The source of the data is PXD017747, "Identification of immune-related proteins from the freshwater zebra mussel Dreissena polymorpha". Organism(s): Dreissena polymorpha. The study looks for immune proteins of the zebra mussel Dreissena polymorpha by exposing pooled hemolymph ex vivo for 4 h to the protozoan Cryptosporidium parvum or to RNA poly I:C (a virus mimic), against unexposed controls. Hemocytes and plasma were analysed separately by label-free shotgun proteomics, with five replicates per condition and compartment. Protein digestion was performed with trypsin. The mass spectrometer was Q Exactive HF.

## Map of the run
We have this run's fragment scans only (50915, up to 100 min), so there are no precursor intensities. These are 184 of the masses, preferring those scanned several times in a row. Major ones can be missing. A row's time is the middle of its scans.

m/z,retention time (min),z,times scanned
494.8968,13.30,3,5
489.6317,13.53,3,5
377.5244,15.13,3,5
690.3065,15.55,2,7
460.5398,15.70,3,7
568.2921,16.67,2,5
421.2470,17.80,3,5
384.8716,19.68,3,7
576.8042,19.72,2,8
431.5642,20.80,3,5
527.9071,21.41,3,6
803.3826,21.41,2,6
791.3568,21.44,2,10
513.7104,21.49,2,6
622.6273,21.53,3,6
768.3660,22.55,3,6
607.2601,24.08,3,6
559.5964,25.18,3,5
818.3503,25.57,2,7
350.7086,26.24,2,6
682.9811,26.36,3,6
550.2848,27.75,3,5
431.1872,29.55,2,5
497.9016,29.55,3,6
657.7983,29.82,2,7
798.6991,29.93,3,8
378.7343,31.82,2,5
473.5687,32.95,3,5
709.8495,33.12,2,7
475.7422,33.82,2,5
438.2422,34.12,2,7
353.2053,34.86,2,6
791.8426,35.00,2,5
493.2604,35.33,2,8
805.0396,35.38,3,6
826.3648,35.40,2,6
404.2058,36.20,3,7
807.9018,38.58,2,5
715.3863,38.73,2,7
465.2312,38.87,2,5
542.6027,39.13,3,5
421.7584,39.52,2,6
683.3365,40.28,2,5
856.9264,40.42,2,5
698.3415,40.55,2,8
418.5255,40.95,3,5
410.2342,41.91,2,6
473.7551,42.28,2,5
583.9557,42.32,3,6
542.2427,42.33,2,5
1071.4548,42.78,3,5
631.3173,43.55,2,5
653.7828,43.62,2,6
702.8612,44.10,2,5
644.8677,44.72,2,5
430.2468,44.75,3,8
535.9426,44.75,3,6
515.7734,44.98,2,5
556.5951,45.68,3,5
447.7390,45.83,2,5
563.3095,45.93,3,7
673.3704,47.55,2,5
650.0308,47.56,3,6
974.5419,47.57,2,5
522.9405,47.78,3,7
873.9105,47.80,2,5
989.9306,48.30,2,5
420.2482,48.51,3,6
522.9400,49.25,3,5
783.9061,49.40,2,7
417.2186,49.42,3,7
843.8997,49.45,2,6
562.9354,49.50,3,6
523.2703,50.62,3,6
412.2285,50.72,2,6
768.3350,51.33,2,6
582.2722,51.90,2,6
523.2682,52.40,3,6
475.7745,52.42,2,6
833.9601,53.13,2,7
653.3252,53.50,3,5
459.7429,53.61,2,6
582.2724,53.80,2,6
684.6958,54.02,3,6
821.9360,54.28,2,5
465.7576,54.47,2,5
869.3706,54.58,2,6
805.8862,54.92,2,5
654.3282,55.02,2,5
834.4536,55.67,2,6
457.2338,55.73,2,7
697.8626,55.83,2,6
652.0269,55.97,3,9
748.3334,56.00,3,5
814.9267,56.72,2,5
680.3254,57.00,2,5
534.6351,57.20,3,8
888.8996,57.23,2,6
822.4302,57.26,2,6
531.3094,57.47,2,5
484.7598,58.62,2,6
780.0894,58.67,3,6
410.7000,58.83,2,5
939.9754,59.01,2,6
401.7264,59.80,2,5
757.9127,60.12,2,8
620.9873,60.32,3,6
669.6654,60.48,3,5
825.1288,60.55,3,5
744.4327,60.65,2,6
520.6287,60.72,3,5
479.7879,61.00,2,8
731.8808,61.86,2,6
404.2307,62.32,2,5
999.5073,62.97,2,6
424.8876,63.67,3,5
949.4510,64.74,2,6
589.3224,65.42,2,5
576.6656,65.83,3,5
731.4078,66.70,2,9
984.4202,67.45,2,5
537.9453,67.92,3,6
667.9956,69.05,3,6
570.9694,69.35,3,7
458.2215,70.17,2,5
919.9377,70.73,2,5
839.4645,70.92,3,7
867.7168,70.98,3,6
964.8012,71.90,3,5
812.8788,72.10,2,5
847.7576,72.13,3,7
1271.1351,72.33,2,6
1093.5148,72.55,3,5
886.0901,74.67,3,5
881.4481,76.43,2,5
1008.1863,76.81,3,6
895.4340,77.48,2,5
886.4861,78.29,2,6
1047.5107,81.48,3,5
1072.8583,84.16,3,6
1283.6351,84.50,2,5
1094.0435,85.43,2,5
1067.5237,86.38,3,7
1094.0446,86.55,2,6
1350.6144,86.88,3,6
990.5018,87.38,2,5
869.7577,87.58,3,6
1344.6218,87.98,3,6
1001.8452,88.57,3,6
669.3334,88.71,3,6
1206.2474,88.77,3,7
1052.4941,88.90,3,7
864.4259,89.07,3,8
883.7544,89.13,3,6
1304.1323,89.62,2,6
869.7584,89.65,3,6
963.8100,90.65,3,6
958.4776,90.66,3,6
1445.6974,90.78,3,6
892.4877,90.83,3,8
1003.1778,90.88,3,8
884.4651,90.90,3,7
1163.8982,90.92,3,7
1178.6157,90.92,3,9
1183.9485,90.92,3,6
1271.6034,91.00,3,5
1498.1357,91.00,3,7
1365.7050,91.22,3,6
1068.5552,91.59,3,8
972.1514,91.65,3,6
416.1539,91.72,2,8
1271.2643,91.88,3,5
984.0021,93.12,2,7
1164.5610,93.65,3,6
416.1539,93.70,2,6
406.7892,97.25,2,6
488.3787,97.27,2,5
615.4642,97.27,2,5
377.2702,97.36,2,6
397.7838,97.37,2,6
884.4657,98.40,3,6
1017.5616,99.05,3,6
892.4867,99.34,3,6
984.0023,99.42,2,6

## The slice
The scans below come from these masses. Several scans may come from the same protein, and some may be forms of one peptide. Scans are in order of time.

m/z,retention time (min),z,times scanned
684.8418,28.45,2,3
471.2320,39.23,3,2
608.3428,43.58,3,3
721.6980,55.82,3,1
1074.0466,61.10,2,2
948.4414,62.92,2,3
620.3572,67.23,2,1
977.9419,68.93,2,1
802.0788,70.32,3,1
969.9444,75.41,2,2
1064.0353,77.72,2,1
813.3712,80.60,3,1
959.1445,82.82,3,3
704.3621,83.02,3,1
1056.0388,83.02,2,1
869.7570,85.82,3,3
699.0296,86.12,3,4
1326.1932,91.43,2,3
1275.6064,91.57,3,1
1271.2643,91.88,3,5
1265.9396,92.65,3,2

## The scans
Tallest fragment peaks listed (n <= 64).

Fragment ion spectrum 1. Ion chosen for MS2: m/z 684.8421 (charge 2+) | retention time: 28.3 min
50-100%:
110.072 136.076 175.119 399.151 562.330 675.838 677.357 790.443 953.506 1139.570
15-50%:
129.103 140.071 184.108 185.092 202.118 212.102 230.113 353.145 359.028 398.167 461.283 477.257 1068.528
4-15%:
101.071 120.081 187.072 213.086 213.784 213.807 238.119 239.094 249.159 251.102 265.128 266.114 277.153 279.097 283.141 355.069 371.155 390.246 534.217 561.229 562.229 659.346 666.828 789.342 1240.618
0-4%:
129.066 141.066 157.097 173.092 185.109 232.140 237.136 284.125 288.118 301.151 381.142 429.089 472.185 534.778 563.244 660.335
Peaks accounted for: {"y1": 175.119, "y3": 390.246, "y4": 461.283, "y5": 562.330, "y6": 677.357, "y7": 790.443, "y8": 953.506, "y8²⁺": 477.257, "y9": 1068.528, "y10": 1139.570, "y11": 1240.618, "b2": 230.113, "b3": 301.151, "y6-H2O": 659.346, "y6-NH3": 660.335, "b2-H2O": 212.102, "b2-NH3": 213.086, "b3-H2O": 283.141, "b3-NH3": 284.125, "b4-H2O": 398.167, "b4-NH3": 399.151, "b5-H2O": 561.229, "b7-H2O": 789.342, "a1": 101.071, "a2": 202.118, "precursor-H2O²⁺": 675.838, "TA internal": 173.092, "AD internal": 187.072, "YL-CO internal": 249.159, "DY-CO internal": 251.102, "YL internal": 277.153, "DY internal": 279.097, "TAD internal": 288.118, "Imm-Y": 136.076}
Best candidate: QTADYLDTASKR 0.99
Protein: Uncharacterized protein (DPMN_108189, A0A9D4QKP6)

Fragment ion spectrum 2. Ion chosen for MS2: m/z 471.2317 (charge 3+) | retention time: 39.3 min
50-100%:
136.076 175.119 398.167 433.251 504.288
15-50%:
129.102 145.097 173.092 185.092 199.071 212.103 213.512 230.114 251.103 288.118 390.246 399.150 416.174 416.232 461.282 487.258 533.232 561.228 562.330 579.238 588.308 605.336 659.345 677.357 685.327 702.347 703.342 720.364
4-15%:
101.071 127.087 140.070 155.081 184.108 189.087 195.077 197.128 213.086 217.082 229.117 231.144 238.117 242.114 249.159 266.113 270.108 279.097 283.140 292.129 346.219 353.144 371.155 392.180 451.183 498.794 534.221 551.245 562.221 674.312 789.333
Relative to scan 1, the neutral mass is about 43.00 Da heavier. The peaks in common include scan 1's b2 and y1. Moved by the same mass: that scan's y3 to 433.251, y4 to 504.288, y5 to 605.336, y6 to 720.364.
Peaks accounted for: {"y1": 175.119, "y2": 346.219, "y3": 433.251, "y4": 504.288, "y5": 605.336, "y6": 720.364, "b2": 230.114, "b4": 416.174, "b5": 579.238, "y4-NH3": 487.258, "y5-NH3": 588.308, "y6-H2O": 702.347, "y6-NH3": 703.342, "b2-H2O": 212.103, "b2-NH3": 213.086, "b3-H2O": 283.140, "b4-H2O": 398.167, "b4-NH3": 399.150, "b5-H2O": 561.228, "b6-H2O": 674.312, "b7-H2O": 789.333, "a1": 101.071, "a5": 551.245, "TA-CO internal": 145.097, "TA-H2O internal": 155.081, "TA internal": 173.092, "DT-CO internal": 189.087, "DT-H2O internal": 199.071, "DT internal": 217.082, "LD internal": 229.117, "DY-CO internal": 251.103, "TAD-H2O internal": 270.108, "DY internal": 279.097, "TAD internal": 288.118, "DYL internal": 392.180, "TADY internal": 451.183, "Imm-Y": 136.076}
Best candidate: QTADYLDTASK[Carbamyl]R 0.90
Protein: Uncharacterized protein (DPMN_108189, A0A9D4QKP6)

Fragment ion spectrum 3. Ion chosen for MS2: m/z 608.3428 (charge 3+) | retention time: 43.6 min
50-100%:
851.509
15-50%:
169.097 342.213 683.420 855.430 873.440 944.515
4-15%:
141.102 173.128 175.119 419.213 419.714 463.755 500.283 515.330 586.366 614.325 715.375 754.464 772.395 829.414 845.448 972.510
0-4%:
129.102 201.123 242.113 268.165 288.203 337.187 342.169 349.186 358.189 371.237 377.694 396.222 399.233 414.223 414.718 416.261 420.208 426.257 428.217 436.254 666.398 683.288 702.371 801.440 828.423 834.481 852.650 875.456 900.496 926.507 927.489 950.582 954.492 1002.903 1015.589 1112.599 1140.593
Peaks accounted for: {"y1": 175.119, "y2": 288.203, "y3": 416.261, "y4": 515.330, "y5": 586.366, "y6": 683.420, "y6²⁺": 342.213, "y7": 754.464, "y8": 851.509, "y8²⁺": 426.257, "y9": 950.582, "b3": 371.237, "b4": 500.283, "b5": 614.325, "b6": 715.375, "b6²⁺": 358.189, "b7": 772.395, "b8": 873.440, "b9": 972.510, "b11": 1140.593, "y3-NH3": 399.233, "y6-NH3": 666.398, "y8-NH3": 834.481, "b6-H2O²⁺": 349.186, "b7-H2O²⁺": 377.694, "b8-H2O": 855.430, "b8-H2O²⁺": 428.217, "b9-H2O": 954.492, "a8": 845.448, "a9": 944.515, "a11": 1112.599, "PA-CO internal": 141.102, "PA internal": 169.097, "TV-CO internal": 173.128, "TV internal": 201.123, "VPA internal": 268.165, "PAPA internal": 337.187, "PAVQ internal": 396.222, "PAPAV internal": 436.254}
Best candidate: RTIENTGTVPAPAVQIR 0.99
Protein: Uncharacterized protein (DPMN_108189, A0A9D4QKP6)

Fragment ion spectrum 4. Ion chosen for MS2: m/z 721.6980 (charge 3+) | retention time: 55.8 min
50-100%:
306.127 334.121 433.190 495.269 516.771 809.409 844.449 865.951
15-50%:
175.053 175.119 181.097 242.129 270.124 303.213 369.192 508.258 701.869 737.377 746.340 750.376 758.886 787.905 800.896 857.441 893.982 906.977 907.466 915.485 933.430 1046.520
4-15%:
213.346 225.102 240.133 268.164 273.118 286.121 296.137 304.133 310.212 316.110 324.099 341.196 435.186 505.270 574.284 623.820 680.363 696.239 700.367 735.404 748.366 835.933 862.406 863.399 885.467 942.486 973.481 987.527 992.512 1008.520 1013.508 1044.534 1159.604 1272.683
Peaks accounted for: {"y1": 175.119, "y8²⁺": 516.771, "y9²⁺": 574.284, "y10²⁺": 623.820, "y12²⁺": 701.869, "y13²⁺": 758.886, "y14²⁺": 809.409, "y15²⁺": 865.951, "y16²⁺": 915.485, "y17²⁺": 1008.520, "b2": 334.121, "b3": 433.190, "y8-NH3²⁺": 508.258, "y13-NH3²⁺": 750.376, "y14-NH3²⁺": 800.896, "y15-NH3²⁺": 857.441, "y16-NH3²⁺": 906.977, "b2-CH4SO": 270.124, "b2-H2O": 316.110, "b3-CH4SO": 369.192, "a2": 306.127, "precursor-CH4SO³⁺": 700.367, "TNG internal": 273.118}
Best candidate: M[Oxidation]WVLTNGVVDSRPC[Carbamidomethyl]VK[Carbamyl]SR 0.70
Protein: Uncharacterized protein (DPMN_108189, A0A9D4QKP6), if the peptide is right

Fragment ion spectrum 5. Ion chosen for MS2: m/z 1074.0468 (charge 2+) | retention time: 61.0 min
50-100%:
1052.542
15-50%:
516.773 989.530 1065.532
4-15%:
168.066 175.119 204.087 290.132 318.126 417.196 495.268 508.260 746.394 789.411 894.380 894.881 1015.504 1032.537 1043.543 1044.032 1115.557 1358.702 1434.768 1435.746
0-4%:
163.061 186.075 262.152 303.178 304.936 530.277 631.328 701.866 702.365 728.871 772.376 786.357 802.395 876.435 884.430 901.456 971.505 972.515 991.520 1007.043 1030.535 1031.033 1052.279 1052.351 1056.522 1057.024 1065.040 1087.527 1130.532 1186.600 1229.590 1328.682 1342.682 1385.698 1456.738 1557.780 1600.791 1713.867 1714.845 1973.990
Peaks accounted for: {"y1": 175.119, "y2": 262.152, "y6": 789.411, "y8": 1032.537, "y12²⁺": 701.866, "b2": 318.126, "b3": 417.196, "b4": 530.277, "b5": 631.328, "b7": 802.395, "b8": 901.456, "b10": 1115.557, "b12": 1358.702, "b15": 1714.845, "y6-NH3": 772.376, "y8-NH3": 1015.504, "y9-NH3": 1130.532, "y11-NH3": 1328.682, "y12-NH3": 1385.698, "y14-NH3": 1600.791, "y15-NH3": 1713.867, "b8-NH3": 884.430, "a2": 290.132, "precursor-H2O²⁺": 1065.040, "precursor-NH3²⁺": 1065.532, "y12²⁺+i": 702.365}
Best candidate: MWVLTNGVVDSRPC[Carbamidomethyl]VK[Carbamyl]SR 0.90
Protein: Uncharacterized protein (DPMN_108189, A0A9D4QKP6)

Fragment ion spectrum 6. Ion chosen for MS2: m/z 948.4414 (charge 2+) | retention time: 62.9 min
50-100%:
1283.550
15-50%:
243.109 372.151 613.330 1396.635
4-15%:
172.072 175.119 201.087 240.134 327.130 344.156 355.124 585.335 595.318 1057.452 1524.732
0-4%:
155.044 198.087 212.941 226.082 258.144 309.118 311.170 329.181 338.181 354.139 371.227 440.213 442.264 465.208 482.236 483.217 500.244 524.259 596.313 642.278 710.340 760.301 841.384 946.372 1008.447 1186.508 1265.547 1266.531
Peaks accounted for: {"y1": 175.119, "y2": 338.181, "y3": 524.259, "y4": 710.340, "y5": 841.384, "y7": 1057.452, "y8": 1186.508, "y9": 1283.550, "y9²⁺": 642.278, "y10": 1396.635, "y11": 1524.732, "b2": 172.072, "b3": 243.109, "b4": 372.151, "b5": 500.244, "b6": 613.330, "y9-H2O": 1265.547, "y9-NH3": 1266.531, "b2-NH3": 155.044, "b3-NH3": 226.082, "b4-H2O": 354.139, "b4-NH3": 355.124, "b5-H2O": 482.236, "b5-NH3": 483.217, "b6-H2O": 595.318, "a4": 344.156, "a6": 585.335, "AE internal": 201.087, "EK-H2O internal": 240.134, "EK internal": 258.144, "AEK-H2O internal": 311.170, "AEK internal": 329.181, "EKI internal": 371.227, "AEKI internal": 442.264, "PESEMW internal": 760.301}
Best candidate: GNAEKIPESEMWWYR 0.99
Protein: Uncharacterized protein (DPMN_108189, A0A9D4QKP6)

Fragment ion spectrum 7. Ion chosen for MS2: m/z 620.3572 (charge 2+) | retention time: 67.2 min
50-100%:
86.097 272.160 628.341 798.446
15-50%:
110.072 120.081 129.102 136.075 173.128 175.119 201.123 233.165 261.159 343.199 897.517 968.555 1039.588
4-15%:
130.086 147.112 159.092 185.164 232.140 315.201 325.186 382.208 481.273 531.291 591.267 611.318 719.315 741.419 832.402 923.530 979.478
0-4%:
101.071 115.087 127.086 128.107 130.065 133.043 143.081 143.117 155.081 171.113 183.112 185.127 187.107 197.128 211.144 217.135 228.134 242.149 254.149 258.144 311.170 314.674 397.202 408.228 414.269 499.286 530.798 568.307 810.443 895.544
Peaks accounted for: {"y1": 175.119, "y2": 232.140, "y5": 531.291, "y6": 628.341, "y6²⁺": 314.674, "y7": 741.419, "y8": 798.446, "y9": 897.517, "y10": 968.555, "y11": 1039.588, "b2": 201.123, "b3": 272.160, "b4": 343.199, "b6": 499.286, "y6-NH3": 611.318, "b2-H2O": 183.112, "b3-H2O": 254.149, "b4-H2O": 325.186, "b6-H2O": 481.273, "a2": 173.128, "a4": 315.201, "AA-CO internal": 115.087, "PG-CO internal": 127.086, "AA internal": 143.081, "AV-CO internal": 143.117, "PG internal": 155.081, "AV internal": 171.113, "LA internal": 185.127, "LP internal": 211.144, "AVG internal": 228.134, "AAV internal": 242.149, "Imm-L/I": 86.097}
Best candidate: SLAAVGLPGLEGR 0.99
Protein: Uncharacterized protein (DPMN_108189, A0A9D4QKP6)

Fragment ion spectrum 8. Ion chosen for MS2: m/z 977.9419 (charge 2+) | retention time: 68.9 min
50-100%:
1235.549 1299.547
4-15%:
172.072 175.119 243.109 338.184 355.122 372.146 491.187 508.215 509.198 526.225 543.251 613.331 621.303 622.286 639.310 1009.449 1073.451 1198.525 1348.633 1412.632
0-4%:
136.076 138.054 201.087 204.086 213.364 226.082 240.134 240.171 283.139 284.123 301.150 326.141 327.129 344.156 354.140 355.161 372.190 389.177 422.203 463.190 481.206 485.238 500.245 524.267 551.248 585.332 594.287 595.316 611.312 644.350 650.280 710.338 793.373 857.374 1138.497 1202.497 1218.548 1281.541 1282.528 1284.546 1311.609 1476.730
Against scan 6, the neutral mass is about 59.00 Da heavier. The peaks in common include scan 6's b2, b3, b4, y1, y2, y3 and y4.
Peaks accounted for: {"y1": 175.119, "y2": 338.184, "y3": 524.267, "y4": 710.338, "y5": 857.374, "y7": 1073.451, "y8": 1202.497, "y9": 1299.547, "y9²⁺": 650.280, "y10": 1412.632, "b2": 172.072, "b3": 243.109, "b4": 372.146, "b5": 543.251, "b9²⁺": 485.238, "y7-CH4SO": 1009.449, "y8-CH4SO": 1138.497, "y9-CH4SO": 1235.549, "y9-H2O": 1281.541, "y9-NH3": 1282.528, "y10-CH4SO": 1348.633, "b3-NH3": 226.082, "b4-H2O": 354.140, "b4-NH3": 355.122, "b5-NH3": 526.225, "b6-NH3": 639.310, "a4": 344.156, "AE internal": 201.087, "EK[Carbamyl]-H2O internal": 283.139, "EK[Carbamyl] internal": 301.150, "AEK[Carbamyl] internal": 372.190, "Imm-Y": 136.076}
Best candidate: GNAEK[Carbamyl]IPESEM[Oxidation]WWYR 0.90
Protein: Uncharacterized protein (DPMN_108189, A0A9D4QKP6)

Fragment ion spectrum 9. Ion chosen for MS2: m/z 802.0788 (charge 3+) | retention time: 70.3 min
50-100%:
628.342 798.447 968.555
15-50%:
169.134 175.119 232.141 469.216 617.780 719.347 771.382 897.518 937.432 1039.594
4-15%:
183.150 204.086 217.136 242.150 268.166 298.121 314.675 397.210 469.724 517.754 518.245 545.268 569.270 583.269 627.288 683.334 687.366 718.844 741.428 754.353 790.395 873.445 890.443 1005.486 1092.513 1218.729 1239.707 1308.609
Relative to scan 7, this peptide measures about 1164.51 Da heavier. Recurring here: that scan's y2, y6, y6²⁺, y7, y8, y9, y10 and y11.
Peaks accounted for: {"y1": 175.119, "y2": 232.141, "y6": 628.342, "y6²⁺": 314.675, "y7": 741.428, "y8": 798.447, "y9": 897.518, "y10": 968.555, "y11": 1039.594, "y13": 1239.707, "b6": 790.395, "b7": 937.432, "b7²⁺": 469.216, "b8²⁺": 517.754, "b9²⁺": 583.269, "b11²⁺": 683.334, "b12²⁺": 718.844, "b13²⁺": 754.353, "b10-H2O²⁺": 617.780, "AAV internal": 242.150, "GLP internal": 268.166, "PGLE internal": 397.210}
Best candidate: HRLYYGM[Oxidation]PMSLAAVGLPGLEGR 0.99
Protein: Uncharacterized protein (DPMN_108189, A0A9D4QKP6)

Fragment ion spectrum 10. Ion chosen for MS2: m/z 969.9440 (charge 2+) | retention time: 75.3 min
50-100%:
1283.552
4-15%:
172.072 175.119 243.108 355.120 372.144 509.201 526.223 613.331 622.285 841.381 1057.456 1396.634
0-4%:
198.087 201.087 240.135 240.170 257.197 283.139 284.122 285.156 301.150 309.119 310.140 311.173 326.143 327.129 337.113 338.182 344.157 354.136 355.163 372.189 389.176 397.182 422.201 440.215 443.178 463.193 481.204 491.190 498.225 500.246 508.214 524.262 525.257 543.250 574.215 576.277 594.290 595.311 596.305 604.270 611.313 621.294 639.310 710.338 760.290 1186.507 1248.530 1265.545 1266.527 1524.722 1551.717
Compared with scan 8, this peptide measures about 16.00 Da lighter. Shared peaks include scan 8's b2, b3, b5, y1, y2, y3 and y4. Moved by the same mass: scan 8's y5 to 841.381, y7 to 1057.456, y8 to 1186.507, y9 to 1283.552, y10 to 1396.634.
Peaks accounted for: {"y1": 175.119, "y2": 338.182, "y3": 524.262, "y4": 710.338, "y5": 841.381, "y7": 1057.456, "y8": 1186.507, "y9": 1283.552, "y10": 1396.634, "b2": 172.072, "b3": 243.108, "b5": 543.250, "y9-H2O": 1265.545, "y9-NH3": 1266.527, "b5-NH3": 526.223, "b6-NH3": 639.310, "AE internal": 201.087, "EK[Carbamyl]-H2O internal": 283.139, "EK[Carbamyl] internal": 301.150, "AEK[Carbamyl] internal": 372.189, "PESE internal": 443.178, "PESEM internal": 574.215}
Best candidate: GNAEK[Carbamyl]IPESEMWWYR 0.90
Protein: Uncharacterized protein (DPMN_108189, A0A9D4QKP6)

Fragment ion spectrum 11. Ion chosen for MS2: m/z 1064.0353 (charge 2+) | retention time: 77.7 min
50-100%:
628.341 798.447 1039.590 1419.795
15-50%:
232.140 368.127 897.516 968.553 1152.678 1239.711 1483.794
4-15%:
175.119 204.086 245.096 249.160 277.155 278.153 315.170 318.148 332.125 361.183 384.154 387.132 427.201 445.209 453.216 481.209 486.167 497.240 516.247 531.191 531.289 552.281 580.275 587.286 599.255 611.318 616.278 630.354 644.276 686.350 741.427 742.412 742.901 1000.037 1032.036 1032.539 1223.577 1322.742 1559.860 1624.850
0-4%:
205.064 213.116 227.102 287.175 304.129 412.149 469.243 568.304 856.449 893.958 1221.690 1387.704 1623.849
Compared with scan 9, the neutral mass is about 277.16 Da lighter. Shared peaks include that scan's y2, y6, y7, y8, y9, y10, y11 and y13.
Peaks accounted for: {"y1": 175.119, "y2": 232.140, "y3": 361.183, "y5": 531.289, "y6": 628.341, "y7": 741.427, "y8": 798.447, "y9": 897.516, "y10": 968.553, "y11": 1039.590, "y12": 1152.678, "y13": 1239.711, "y15": 1483.794, "b2": 277.155, "b4": 497.240, "b5": 644.276, "y6-NH3": 611.318, "y13-H2O": 1221.690, "y14-CH4SO": 1322.742, "y15-CH4SO": 1419.795, "y17-CH4SO": 1623.849, "b5-CH4SO": 580.275, "a2": 249.160, "a4": 469.243, "a5": 616.278, "precursor-CH4SO²⁺": 1032.036, "GM[Oxidation] internal": 205.064, "M[Oxidation]P internal": 245.096, "YGM[Oxidation] internal": 368.127, "YYG internal": 384.154, "PM[Oxidation]SL internal": 445.209, "PM[Oxidation]SLA internal": 516.247, "YYGM[Oxidation] internal": 531.191, "PM[Oxidation]SLAA internal": 587.286, "precursor-CH4SO²⁺+i": 1032.539, "y17-CH4SO+i": 1624.850}
Best candidate: LYYGM[Oxidation]PM[Oxidation]SLAAVGLPGLEGR 0.99
Protein: Uncharacterized protein (DPMN_108189, A0A9D4QKP6)

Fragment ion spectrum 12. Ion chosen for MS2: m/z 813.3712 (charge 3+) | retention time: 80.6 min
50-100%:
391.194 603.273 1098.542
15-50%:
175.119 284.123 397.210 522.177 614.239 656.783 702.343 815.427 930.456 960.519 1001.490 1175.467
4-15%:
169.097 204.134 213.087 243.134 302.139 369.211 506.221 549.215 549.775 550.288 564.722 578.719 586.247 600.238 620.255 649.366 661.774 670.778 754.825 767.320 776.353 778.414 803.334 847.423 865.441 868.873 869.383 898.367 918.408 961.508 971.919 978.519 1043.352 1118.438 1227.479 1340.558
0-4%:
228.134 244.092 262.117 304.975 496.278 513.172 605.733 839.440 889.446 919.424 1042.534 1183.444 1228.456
Peaks accounted for: {"y1": 175.119, "y3": 391.194, "y4": 506.221, "y5": 603.273, "y5²⁺": 302.139, "y6": 702.343, "y7": 815.427, "y8": 930.456, "y9": 1001.490, "y10": 1098.542, "y10²⁺": 549.775, "b3": 244.092, "b10": 1043.352, "b12": 1227.479, "b13": 1340.558, "y5-NH3": 586.247, "PA internal": 169.097, "PD internal": 213.087, "IE internal": 243.134, "PAD internal": 284.123, "LPAD internal": 397.210, "PADLV internal": 496.278}
Best candidate: GGESDSETIELALPADLVPDSER and a potassium ion in place of a proton (+37.956 Da), position not fixed by the fragments 0.90
Protein: Uncharacterized protein (DPMN_108189, A0A9D4QKP6)

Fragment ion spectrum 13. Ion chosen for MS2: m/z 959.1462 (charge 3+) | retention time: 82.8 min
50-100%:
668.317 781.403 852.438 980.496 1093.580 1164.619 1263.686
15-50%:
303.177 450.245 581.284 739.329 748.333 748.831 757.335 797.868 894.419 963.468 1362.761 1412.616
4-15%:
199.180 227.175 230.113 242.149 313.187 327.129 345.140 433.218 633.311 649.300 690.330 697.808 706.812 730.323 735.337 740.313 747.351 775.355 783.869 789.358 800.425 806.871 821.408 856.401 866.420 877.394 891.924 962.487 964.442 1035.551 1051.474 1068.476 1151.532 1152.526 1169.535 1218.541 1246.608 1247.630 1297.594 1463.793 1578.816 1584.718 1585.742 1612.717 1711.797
Peaks accounted for: {"y3": 303.177, "y4": 450.245, "y5": 581.284, "y6": 668.317, "y7": 781.403, "y8": 852.438, "y9": 980.496, "y10": 1093.580, "y11": 1164.619, "y12": 1263.686, "y13": 1362.761, "y14": 1463.793, "y15": 1578.816, "b5": 633.311, "b6": 690.330, "b7": 747.351, "b8": 894.419, "b10": 1068.476, "b11": 1169.535, "b12": 1297.594, "b12²⁺": 649.300, "b13": 1412.616, "b13²⁺": 706.812, "b14²⁺": 757.335, "b15": 1612.717, "b15²⁺": 806.871, "b16": 1711.797, "b16²⁺": 856.401, "b17²⁺": 891.924, "y4-NH3": 433.218, "y9-H2O": 962.487, "y9-NH3": 963.468, "b7-NH3": 730.323, "b8-NH3": 877.394, "b11-H2O": 1151.532, "b13-H2O²⁺": 697.808, "b14-H2O²⁺": 748.333, "b14-NH3²⁺": 748.831, "b15-H2O²⁺": 797.868, "a8": 866.420, "TQ internal": 230.113, "LQ internal": 242.149, "ALQ internal": 313.187, "TQD-H2O internal": 327.129, "TQD internal": 345.140, "b11-H2O+i": 1152.526}
Best candidate: QRNSFGGFSSTQDTVVALQALSMFGAR 0.99
Protein: Uncharacterized protein (DPMN_108189, A0A9D4QKP6)

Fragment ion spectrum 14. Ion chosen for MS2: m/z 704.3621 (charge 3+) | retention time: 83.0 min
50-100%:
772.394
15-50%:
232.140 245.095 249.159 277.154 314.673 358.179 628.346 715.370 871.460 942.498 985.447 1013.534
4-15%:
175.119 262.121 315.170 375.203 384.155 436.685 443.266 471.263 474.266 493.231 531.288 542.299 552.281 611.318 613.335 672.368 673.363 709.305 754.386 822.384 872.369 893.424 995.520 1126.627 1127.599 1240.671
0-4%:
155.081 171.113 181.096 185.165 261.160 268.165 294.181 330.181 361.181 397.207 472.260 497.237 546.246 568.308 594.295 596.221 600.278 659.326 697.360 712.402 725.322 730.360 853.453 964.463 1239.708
Relative to scan 11, this peptide measures about 15.99 Da lighter. Shared peaks include scan 11's b2, b4, y1, y2, y3, y5, y6 and y13.
Peaks accounted for: {"y1": 175.119, "y2": 232.140, "y3": 361.181, "y3²⁺": 181.096, "y4": 474.266, "y5": 531.288, "y6": 628.346, "y6²⁺": 314.673, "y13": 1239.708, "b2": 277.154, "b4": 497.237, "b6": 725.322, "b7": 872.369, "y6-NH3": 611.318, "a2": 249.159, "GLP internal": 268.165, "YYG internal": 384.155, "PGLE internal": 397.207}
Best candidate: LYYGMPM[Oxidation]SLAAVGLPGLEGR 0.60; or LYYGMPM[Oxidation]LSAAVGLPGLEGR 0.20; or LYYGM[Oxidation]PMSLAAVGLPGLEGR 0.15
Protein: Uncharacterized protein (DPMN_108189, A0A9D4QKP6), if the peptide is right

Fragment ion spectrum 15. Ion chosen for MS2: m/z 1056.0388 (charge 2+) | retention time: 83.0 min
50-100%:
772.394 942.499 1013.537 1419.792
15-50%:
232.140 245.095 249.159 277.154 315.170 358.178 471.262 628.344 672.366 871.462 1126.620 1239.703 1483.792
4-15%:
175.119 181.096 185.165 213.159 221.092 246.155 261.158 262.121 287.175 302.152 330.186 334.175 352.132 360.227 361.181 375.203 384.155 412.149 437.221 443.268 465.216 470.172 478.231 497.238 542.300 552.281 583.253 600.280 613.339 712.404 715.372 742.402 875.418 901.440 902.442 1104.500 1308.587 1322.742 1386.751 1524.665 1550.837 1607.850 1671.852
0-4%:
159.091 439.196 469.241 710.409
Compared with scan 11, this peptide measures about 15.99 Da lighter. The peaks in common include that scan's b2, b4, y1, y2, y3, y6, y13 and y15.
Peaks accounted for: {"y1": 175.119, "y2": 232.140, "y3": 361.181, "y6": 628.344, "y13": 1239.703, "y15": 1483.792, "y15²⁺": 742.402, "y17": 1671.852, "b2": 277.154, "b4": 497.238, "y14-CH4SO": 1322.742, "y15-CH4SO": 1419.792, "y16-CH4SO": 1550.837, "y17-CH4SO": 1607.850, "a2": 249.159, "a4": 469.241, "YGM internal": 352.132, "YYG internal": 384.155}
Best candidate: LYYGMPM[Oxidation]SLAAVGLPGLEGR 0.90; or LYYGMPM[Oxidation]LSAAVGLPGLEGR 0.10
Two adjacent residues could be the other way round.
Protein: Uncharacterized protein (DPMN_108189, A0A9D4QKP6)

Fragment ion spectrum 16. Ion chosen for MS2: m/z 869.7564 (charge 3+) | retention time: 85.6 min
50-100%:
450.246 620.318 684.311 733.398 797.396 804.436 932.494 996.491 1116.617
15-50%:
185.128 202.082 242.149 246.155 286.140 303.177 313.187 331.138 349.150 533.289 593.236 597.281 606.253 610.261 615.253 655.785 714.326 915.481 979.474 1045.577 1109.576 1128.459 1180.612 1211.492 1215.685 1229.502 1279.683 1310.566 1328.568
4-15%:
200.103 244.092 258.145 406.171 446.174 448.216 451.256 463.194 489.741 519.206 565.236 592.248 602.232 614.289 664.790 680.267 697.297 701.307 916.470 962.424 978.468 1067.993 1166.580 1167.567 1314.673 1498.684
Peaks accounted for: {"y2": 246.155, "y3": 303.177, "y4": 450.246, "y5": 597.281, "y6": 684.311, "y7": 797.396, "y9": 996.491, "y10": 1109.576, "y11": 1180.612, "y12": 1279.683, "b2": 202.082, "b3": 349.150, "b4": 406.171, "b5": 463.194, "b6": 610.261, "b7": 697.297, "b11": 1128.459, "b12": 1229.502, "b13": 1328.568, "b15": 1498.684, "y6-CH4SO": 620.318, "y7-CH4SO": 733.398, "y8-CH4SO": 804.436, "y9-CH4SO": 932.494, "y9-NH3": 979.474, "y9-H2O²⁺": 489.741, "y10-CH4SO": 1045.577, "y11-CH4SO": 1116.617, "y12-CH4SO": 1215.685, "b3-H2O": 331.138, "b6-H2O": 592.248, "b6-NH3": 593.236, "b7-NH3": 680.267, "b12-H2O": 1211.492, "b13-H2O": 1310.566, "AL internal": 185.128, "QA internal": 200.103, "LQ internal": 242.149, "QD internal": 244.092, "ALQ internal": 313.187}
Best candidate: NSFGGFSSTQDTVVALQALSM[Oxidation]FGAR 0.99
Protein: Uncharacterized protein (DPMN_108189, A0A9D4QKP6)

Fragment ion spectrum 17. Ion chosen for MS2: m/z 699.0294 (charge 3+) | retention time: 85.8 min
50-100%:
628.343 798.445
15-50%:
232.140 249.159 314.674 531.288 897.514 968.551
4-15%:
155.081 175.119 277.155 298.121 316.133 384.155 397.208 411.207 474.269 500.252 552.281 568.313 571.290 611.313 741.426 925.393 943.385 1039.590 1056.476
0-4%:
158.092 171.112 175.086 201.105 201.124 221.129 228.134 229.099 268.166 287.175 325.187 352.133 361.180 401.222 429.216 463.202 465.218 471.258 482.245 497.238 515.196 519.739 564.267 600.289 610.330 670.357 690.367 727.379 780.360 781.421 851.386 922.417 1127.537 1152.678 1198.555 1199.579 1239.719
Relative to scan 15, this peptide measures about 16.00 Da lighter. Recurring here: scan 15's b2, b4, y1, y2, y3, y6 and y13.
Peaks accounted for: {"y1": 175.119, "y2": 232.140, "y3": 361.180, "y4": 474.269, "y5": 531.288, "y6": 628.343, "y6²⁺": 314.674, "y7": 741.426, "y8": 798.445, "y9": 897.514, "y10": 968.551, "y11": 1039.590, "y12": 1152.678, "y13": 1239.719, "b2": 277.155, "b4": 497.238, "b9": 1056.476, "b10": 1127.537, "b11": 1198.555, "y1-NH3": 158.092, "y6-H2O": 610.330, "y6-NH3": 611.313, "y8-NH3": 781.421, "b8-H2O": 925.393, "a2": 249.159, "PG internal": 155.081, "AV internal": 171.112, "MP-CO internal": 201.105, "SL internal": 201.124, "AVG internal": 228.134, "MP internal": 229.099, "GLP internal": 268.166, "PMS-H2O internal": 298.121, "PMS internal": 316.133, "GLPG internal": 325.187, "YGM internal": 352.133, "YYG internal": 384.155, "PGLE internal": 397.208, "PMSL internal": 429.216, "PMSLA internal": 500.252, "YYGM internal": 515.196, "PMSLAA internal": 571.290}
Best candidate: LYYGMPMSLAAVGLPGLEGR 0.99
Protein: Uncharacterized protein (DPMN_108189, A0A9D4QKP6)

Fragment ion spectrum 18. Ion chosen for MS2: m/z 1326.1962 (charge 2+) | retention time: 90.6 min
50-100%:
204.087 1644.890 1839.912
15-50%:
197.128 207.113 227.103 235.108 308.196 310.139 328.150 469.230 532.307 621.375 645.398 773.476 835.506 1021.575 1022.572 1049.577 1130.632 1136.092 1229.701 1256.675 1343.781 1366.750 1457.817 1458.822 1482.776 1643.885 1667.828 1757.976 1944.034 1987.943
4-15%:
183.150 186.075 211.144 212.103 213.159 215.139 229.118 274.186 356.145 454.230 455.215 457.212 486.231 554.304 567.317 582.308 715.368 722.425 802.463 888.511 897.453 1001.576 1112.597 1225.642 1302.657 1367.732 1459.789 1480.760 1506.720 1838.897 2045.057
Peaks accounted for: {"y5": 532.307, "y6": 645.398, "y8": 888.511, "y10": 1130.632, "y11": 1229.701, "y13": 1457.817, "y14": 1643.885, "y17²⁺": 1022.572, "b2": 235.108, "a2": 207.113, "y13+i": 1458.822, "y14+i": 1644.890}
Best candidate: SFFPETWLWDIVELGK[Carboxymethyl]IGQLSK 0.35
Protein: Uncharacterized protein (DPMN_108189, A0A9D4QKP6), if the peptide is right

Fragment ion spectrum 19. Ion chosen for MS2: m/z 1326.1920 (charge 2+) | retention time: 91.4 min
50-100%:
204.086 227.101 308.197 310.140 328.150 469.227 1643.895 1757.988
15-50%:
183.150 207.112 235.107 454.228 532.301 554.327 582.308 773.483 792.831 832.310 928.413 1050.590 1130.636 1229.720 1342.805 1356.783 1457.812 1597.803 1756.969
Peaks accounted for: {"y5": 532.301, "y10": 1130.636, "y11": 1229.720, "y12": 1342.805, "y13": 1457.812, "y14": 1643.895, "y15": 1756.969, "b2": 235.107, "a2": 207.112, "PET-H2O internal": 310.140, "PET internal": 328.150}
Best candidate: SFFPETWLWDIVELGK[Carboxymethyl]IGQLSK 0.30
Protein: Uncharacterized protein (DPMN_108189, A0A9D4QKP6), if the peptide is right

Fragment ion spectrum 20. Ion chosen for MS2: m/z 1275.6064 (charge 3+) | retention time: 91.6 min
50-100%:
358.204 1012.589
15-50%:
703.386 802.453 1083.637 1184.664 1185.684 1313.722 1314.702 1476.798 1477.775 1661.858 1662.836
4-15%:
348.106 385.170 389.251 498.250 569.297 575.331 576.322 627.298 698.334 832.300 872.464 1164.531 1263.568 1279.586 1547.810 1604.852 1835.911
Peaks accounted for: {"y3": 389.251, "y4": 575.331, "y5": 703.386, "y6": 802.453, "y8": 1012.589, "y9": 1083.637, "y10": 1184.664, "y11": 1313.722, "y12": 1476.798, "y13": 1547.810, "y14": 1604.852, "y15": 1661.858, "y17": 1835.911, "b6": 569.297, "b7": 698.334, "b12": 1279.586, "PSAE internal": 385.170, "PSAEIE internal": 627.298}
Best candidate: APSAEIEM[Oxidation]TAYVMMSM[Oxidation]LTSSGGAYETAPIVQWLTR 0.20; or APSAEIEM[Oxidation]TAYVMM[Oxidation]SMLTSSGGAYETAPIVQWLTR 0.15; or APSAEIEM[Oxidation]TAYVM[Oxidation]MSMLTSSGGAYETAPIVQWLTR 0.15; or APSAEIEMTAYVM[Oxidation]MSM[Oxidation]LTSSGGAYETAPIVQWLTR 0.15
Positional isomers that this scan does not fully resolve.
Protein: Uncharacterized protein (DPMN_108189, A0A9D4QKP6), if the peptide is right

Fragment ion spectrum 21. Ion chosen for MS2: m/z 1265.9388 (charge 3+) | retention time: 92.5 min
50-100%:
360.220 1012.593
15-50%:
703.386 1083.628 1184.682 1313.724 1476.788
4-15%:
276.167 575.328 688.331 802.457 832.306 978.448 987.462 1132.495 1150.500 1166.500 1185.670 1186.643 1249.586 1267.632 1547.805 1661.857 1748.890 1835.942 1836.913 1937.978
Peaks accounted for: {"y2": 276.167, "y4": 575.328, "y5": 703.386, "y6": 802.457, "y8": 1012.593, "y9": 1083.628, "y10": 1184.682, "y11": 1313.724, "y12": 1476.788, "y13": 1547.805, "y15": 1661.857, "y16": 1748.890, "y17": 1835.942, "b10": 987.462, "b11": 1150.500, "b12": 1249.586, "b11-H2O": 1132.495}
Best candidate: APSAEVEMTAYVM[Oxidation]MSMLTSSGGAYETAPIVQWLTR isolated at M+1 0.75; or APSAEIEMTAYVMMSMLTSSGGAYETAPIVQWLTR isolated at M+3 0.10
The fragments do not clearly separate these candidates.
Protein: Alpha-2-macroglobulin (DPMN_107739, A0A9D4K7I7), if the peptide is right

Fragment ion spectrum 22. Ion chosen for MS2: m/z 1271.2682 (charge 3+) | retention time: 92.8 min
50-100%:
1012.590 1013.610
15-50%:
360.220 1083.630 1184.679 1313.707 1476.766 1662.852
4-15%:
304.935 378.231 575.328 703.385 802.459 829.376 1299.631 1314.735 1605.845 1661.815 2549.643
Peaks accounted for: {"y4": 575.328, "y5": 703.385, "y6": 802.459, "y8": 1012.590, "y9": 1083.630, "y10": 1184.679, "y11": 1313.707, "y12": 1476.766, "b8": 829.376}
Best candidate: APSAEIEMTAYVMMSM[Oxidation]LTSSGGAYETAPIVQWLTR isolated at M+3 0.30; or APSAEIEMTAYVM[Oxidation]MSMLTSSGGAYETAPIVQWLTR isolated at M+3 0.30; or APSAEIEMTAYVMM[Oxidation]SMLTSSGGAYETAPIVQWLTR isolated at M+3 0.25
Positional isomers that this scan does not fully resolve.
Protein: Uncharacterized protein (DPMN_108189, A0A9D4QKP6)

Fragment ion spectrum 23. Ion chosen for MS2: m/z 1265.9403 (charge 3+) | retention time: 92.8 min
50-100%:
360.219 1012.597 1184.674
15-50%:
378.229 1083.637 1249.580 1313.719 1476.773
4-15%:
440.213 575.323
Peaks accounted for: {"y4": 575.323, "y8": 1012.597, "y9": 1083.637, "y10": 1184.674, "y11": 1313.719, "y12": 1476.773}
Best candidate: APSAEIEMTAYVMMSMLTSSGGAYETAPIVQWLTR isolated at M+3 0.50; or APSAEVEMTAYVM[Oxidation]MSMLTSSGGAYETAPIVQWLTR isolated at M+1 0.05
The fragments do not clearly separate these candidates.
Protein: Uncharacterized protein (DPMN_108189, A0A9D4QKP6), if the peptide is right

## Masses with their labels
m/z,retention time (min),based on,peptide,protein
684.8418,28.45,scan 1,QTADYLDTASKR,Uncharacterized protein (A0A9D4QKP6)
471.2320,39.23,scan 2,QTADYLDTASK[Carbamyl]R,Uncharacterized protein (A0A9D4QKP6)
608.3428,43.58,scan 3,RTIENTGTVPAPAVQIR,Uncharacterized protein (A0A9D4QKP6)
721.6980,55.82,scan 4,M[Oxidation]WVLTNGVVDSRPC[Carbamidomethyl]VK[Carbamyl]SR (uncertain),"Uncharacterized protein (A0A9D4QKP6), if the peptide is right"
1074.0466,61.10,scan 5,MWVLTNGVVDSRPC[Carbamidomethyl]VK[Carbamyl]SR,Uncharacterized protein (A0A9D4QKP6)
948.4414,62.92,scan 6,GNAEKIPESEMWWYR,Uncharacterized protein (A0A9D4QKP6)
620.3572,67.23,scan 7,SLAAVGLPGLEGR,Uncharacterized protein (A0A9D4QKP6)
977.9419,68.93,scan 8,GNAEK[Carbamyl]IPESEM[Oxidation]WWYR,Uncharacterized protein (A0A9D4QKP6)
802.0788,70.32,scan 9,HRLYYGM[Oxidation]PMSLAAVGLPGLEGR,Uncharacterized protein (A0A9D4QKP6)
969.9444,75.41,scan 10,GNAEK[Carbamyl]IPESEMWWYR,Uncharacterized protein (A0A9D4QKP6)
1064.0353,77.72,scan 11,LYYGM[Oxidation]PM[Oxidation]SLAAVGLPGLEGR,Uncharacterized protein (A0A9D4QKP6)
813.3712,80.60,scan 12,GGESDSETIELALPADLVPDSER with a potassium ion in place of a proton (+37.956 Da); the site is not settled,Uncharacterized protein (A0A9D4QKP6)
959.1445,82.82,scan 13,QRNSFGGFSSTQDTVVALQALSMFGAR,Uncharacterized protein (A0A9D4QKP6)
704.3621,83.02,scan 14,LYYGMPM[Oxidation]SLAAVGLPGLEGR (uncertain),"Uncharacterized protein (A0A9D4QKP6), if the peptide is right"
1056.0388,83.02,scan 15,LYYGMPM[Oxidation]SLAAVGLPGLEGR,Uncharacterized protein (A0A9D4QKP6)
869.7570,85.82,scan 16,NSFGGFSSTQDTVVALQALSM[Oxidation]FGAR,Uncharacterized protein (A0A9D4QKP6)
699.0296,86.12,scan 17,LYYGMPMSLAAVGLPGLEGR,Uncharacterized protein (A0A9D4QKP6)
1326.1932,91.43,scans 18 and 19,SFFPETWLWDIVELGK[Carboxymethyl]IGQLSK (only a guess),"Uncharacterized protein (A0A9D4QKP6), if the peptide is right"
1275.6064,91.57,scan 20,APSAEIEM[Oxidation]TAYVMMSM[Oxidation]LTSSGGAYETAPIVQWLTR (only a guess),"Uncharacterized protein (A0A9D4QKP6), if the peptide is right"
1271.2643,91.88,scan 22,APSAEIEMTAYVMMSM[Oxidation]LTSSGGAYETAPIVQWLTR isolated at M+3 (site uncertain),Uncharacterized protein (A0A9D4QKP6)
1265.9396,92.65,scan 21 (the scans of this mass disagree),APSAEVEMTAYVM[Oxidation]MSMLTSSGGAYETAPIVQWLTR isolated at M+1 (uncertain),"Alpha-2-macroglobulin (A0A9D4K7I7), if the peptide is right"

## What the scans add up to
- Scans 1, 2, 3, 5, 6, 7, 8, 9, 10, 11, 12, 13, 15, 16, 17 and 22: 11 peptides of Uncharacterized protein (DPMN_108189, A0A9D4QKP6). These scans cover residues 33-100, 292-314 and 554-630 of its 1010 residues. Scans 4, 14, 18, 19, 20 and 23 may belong here too.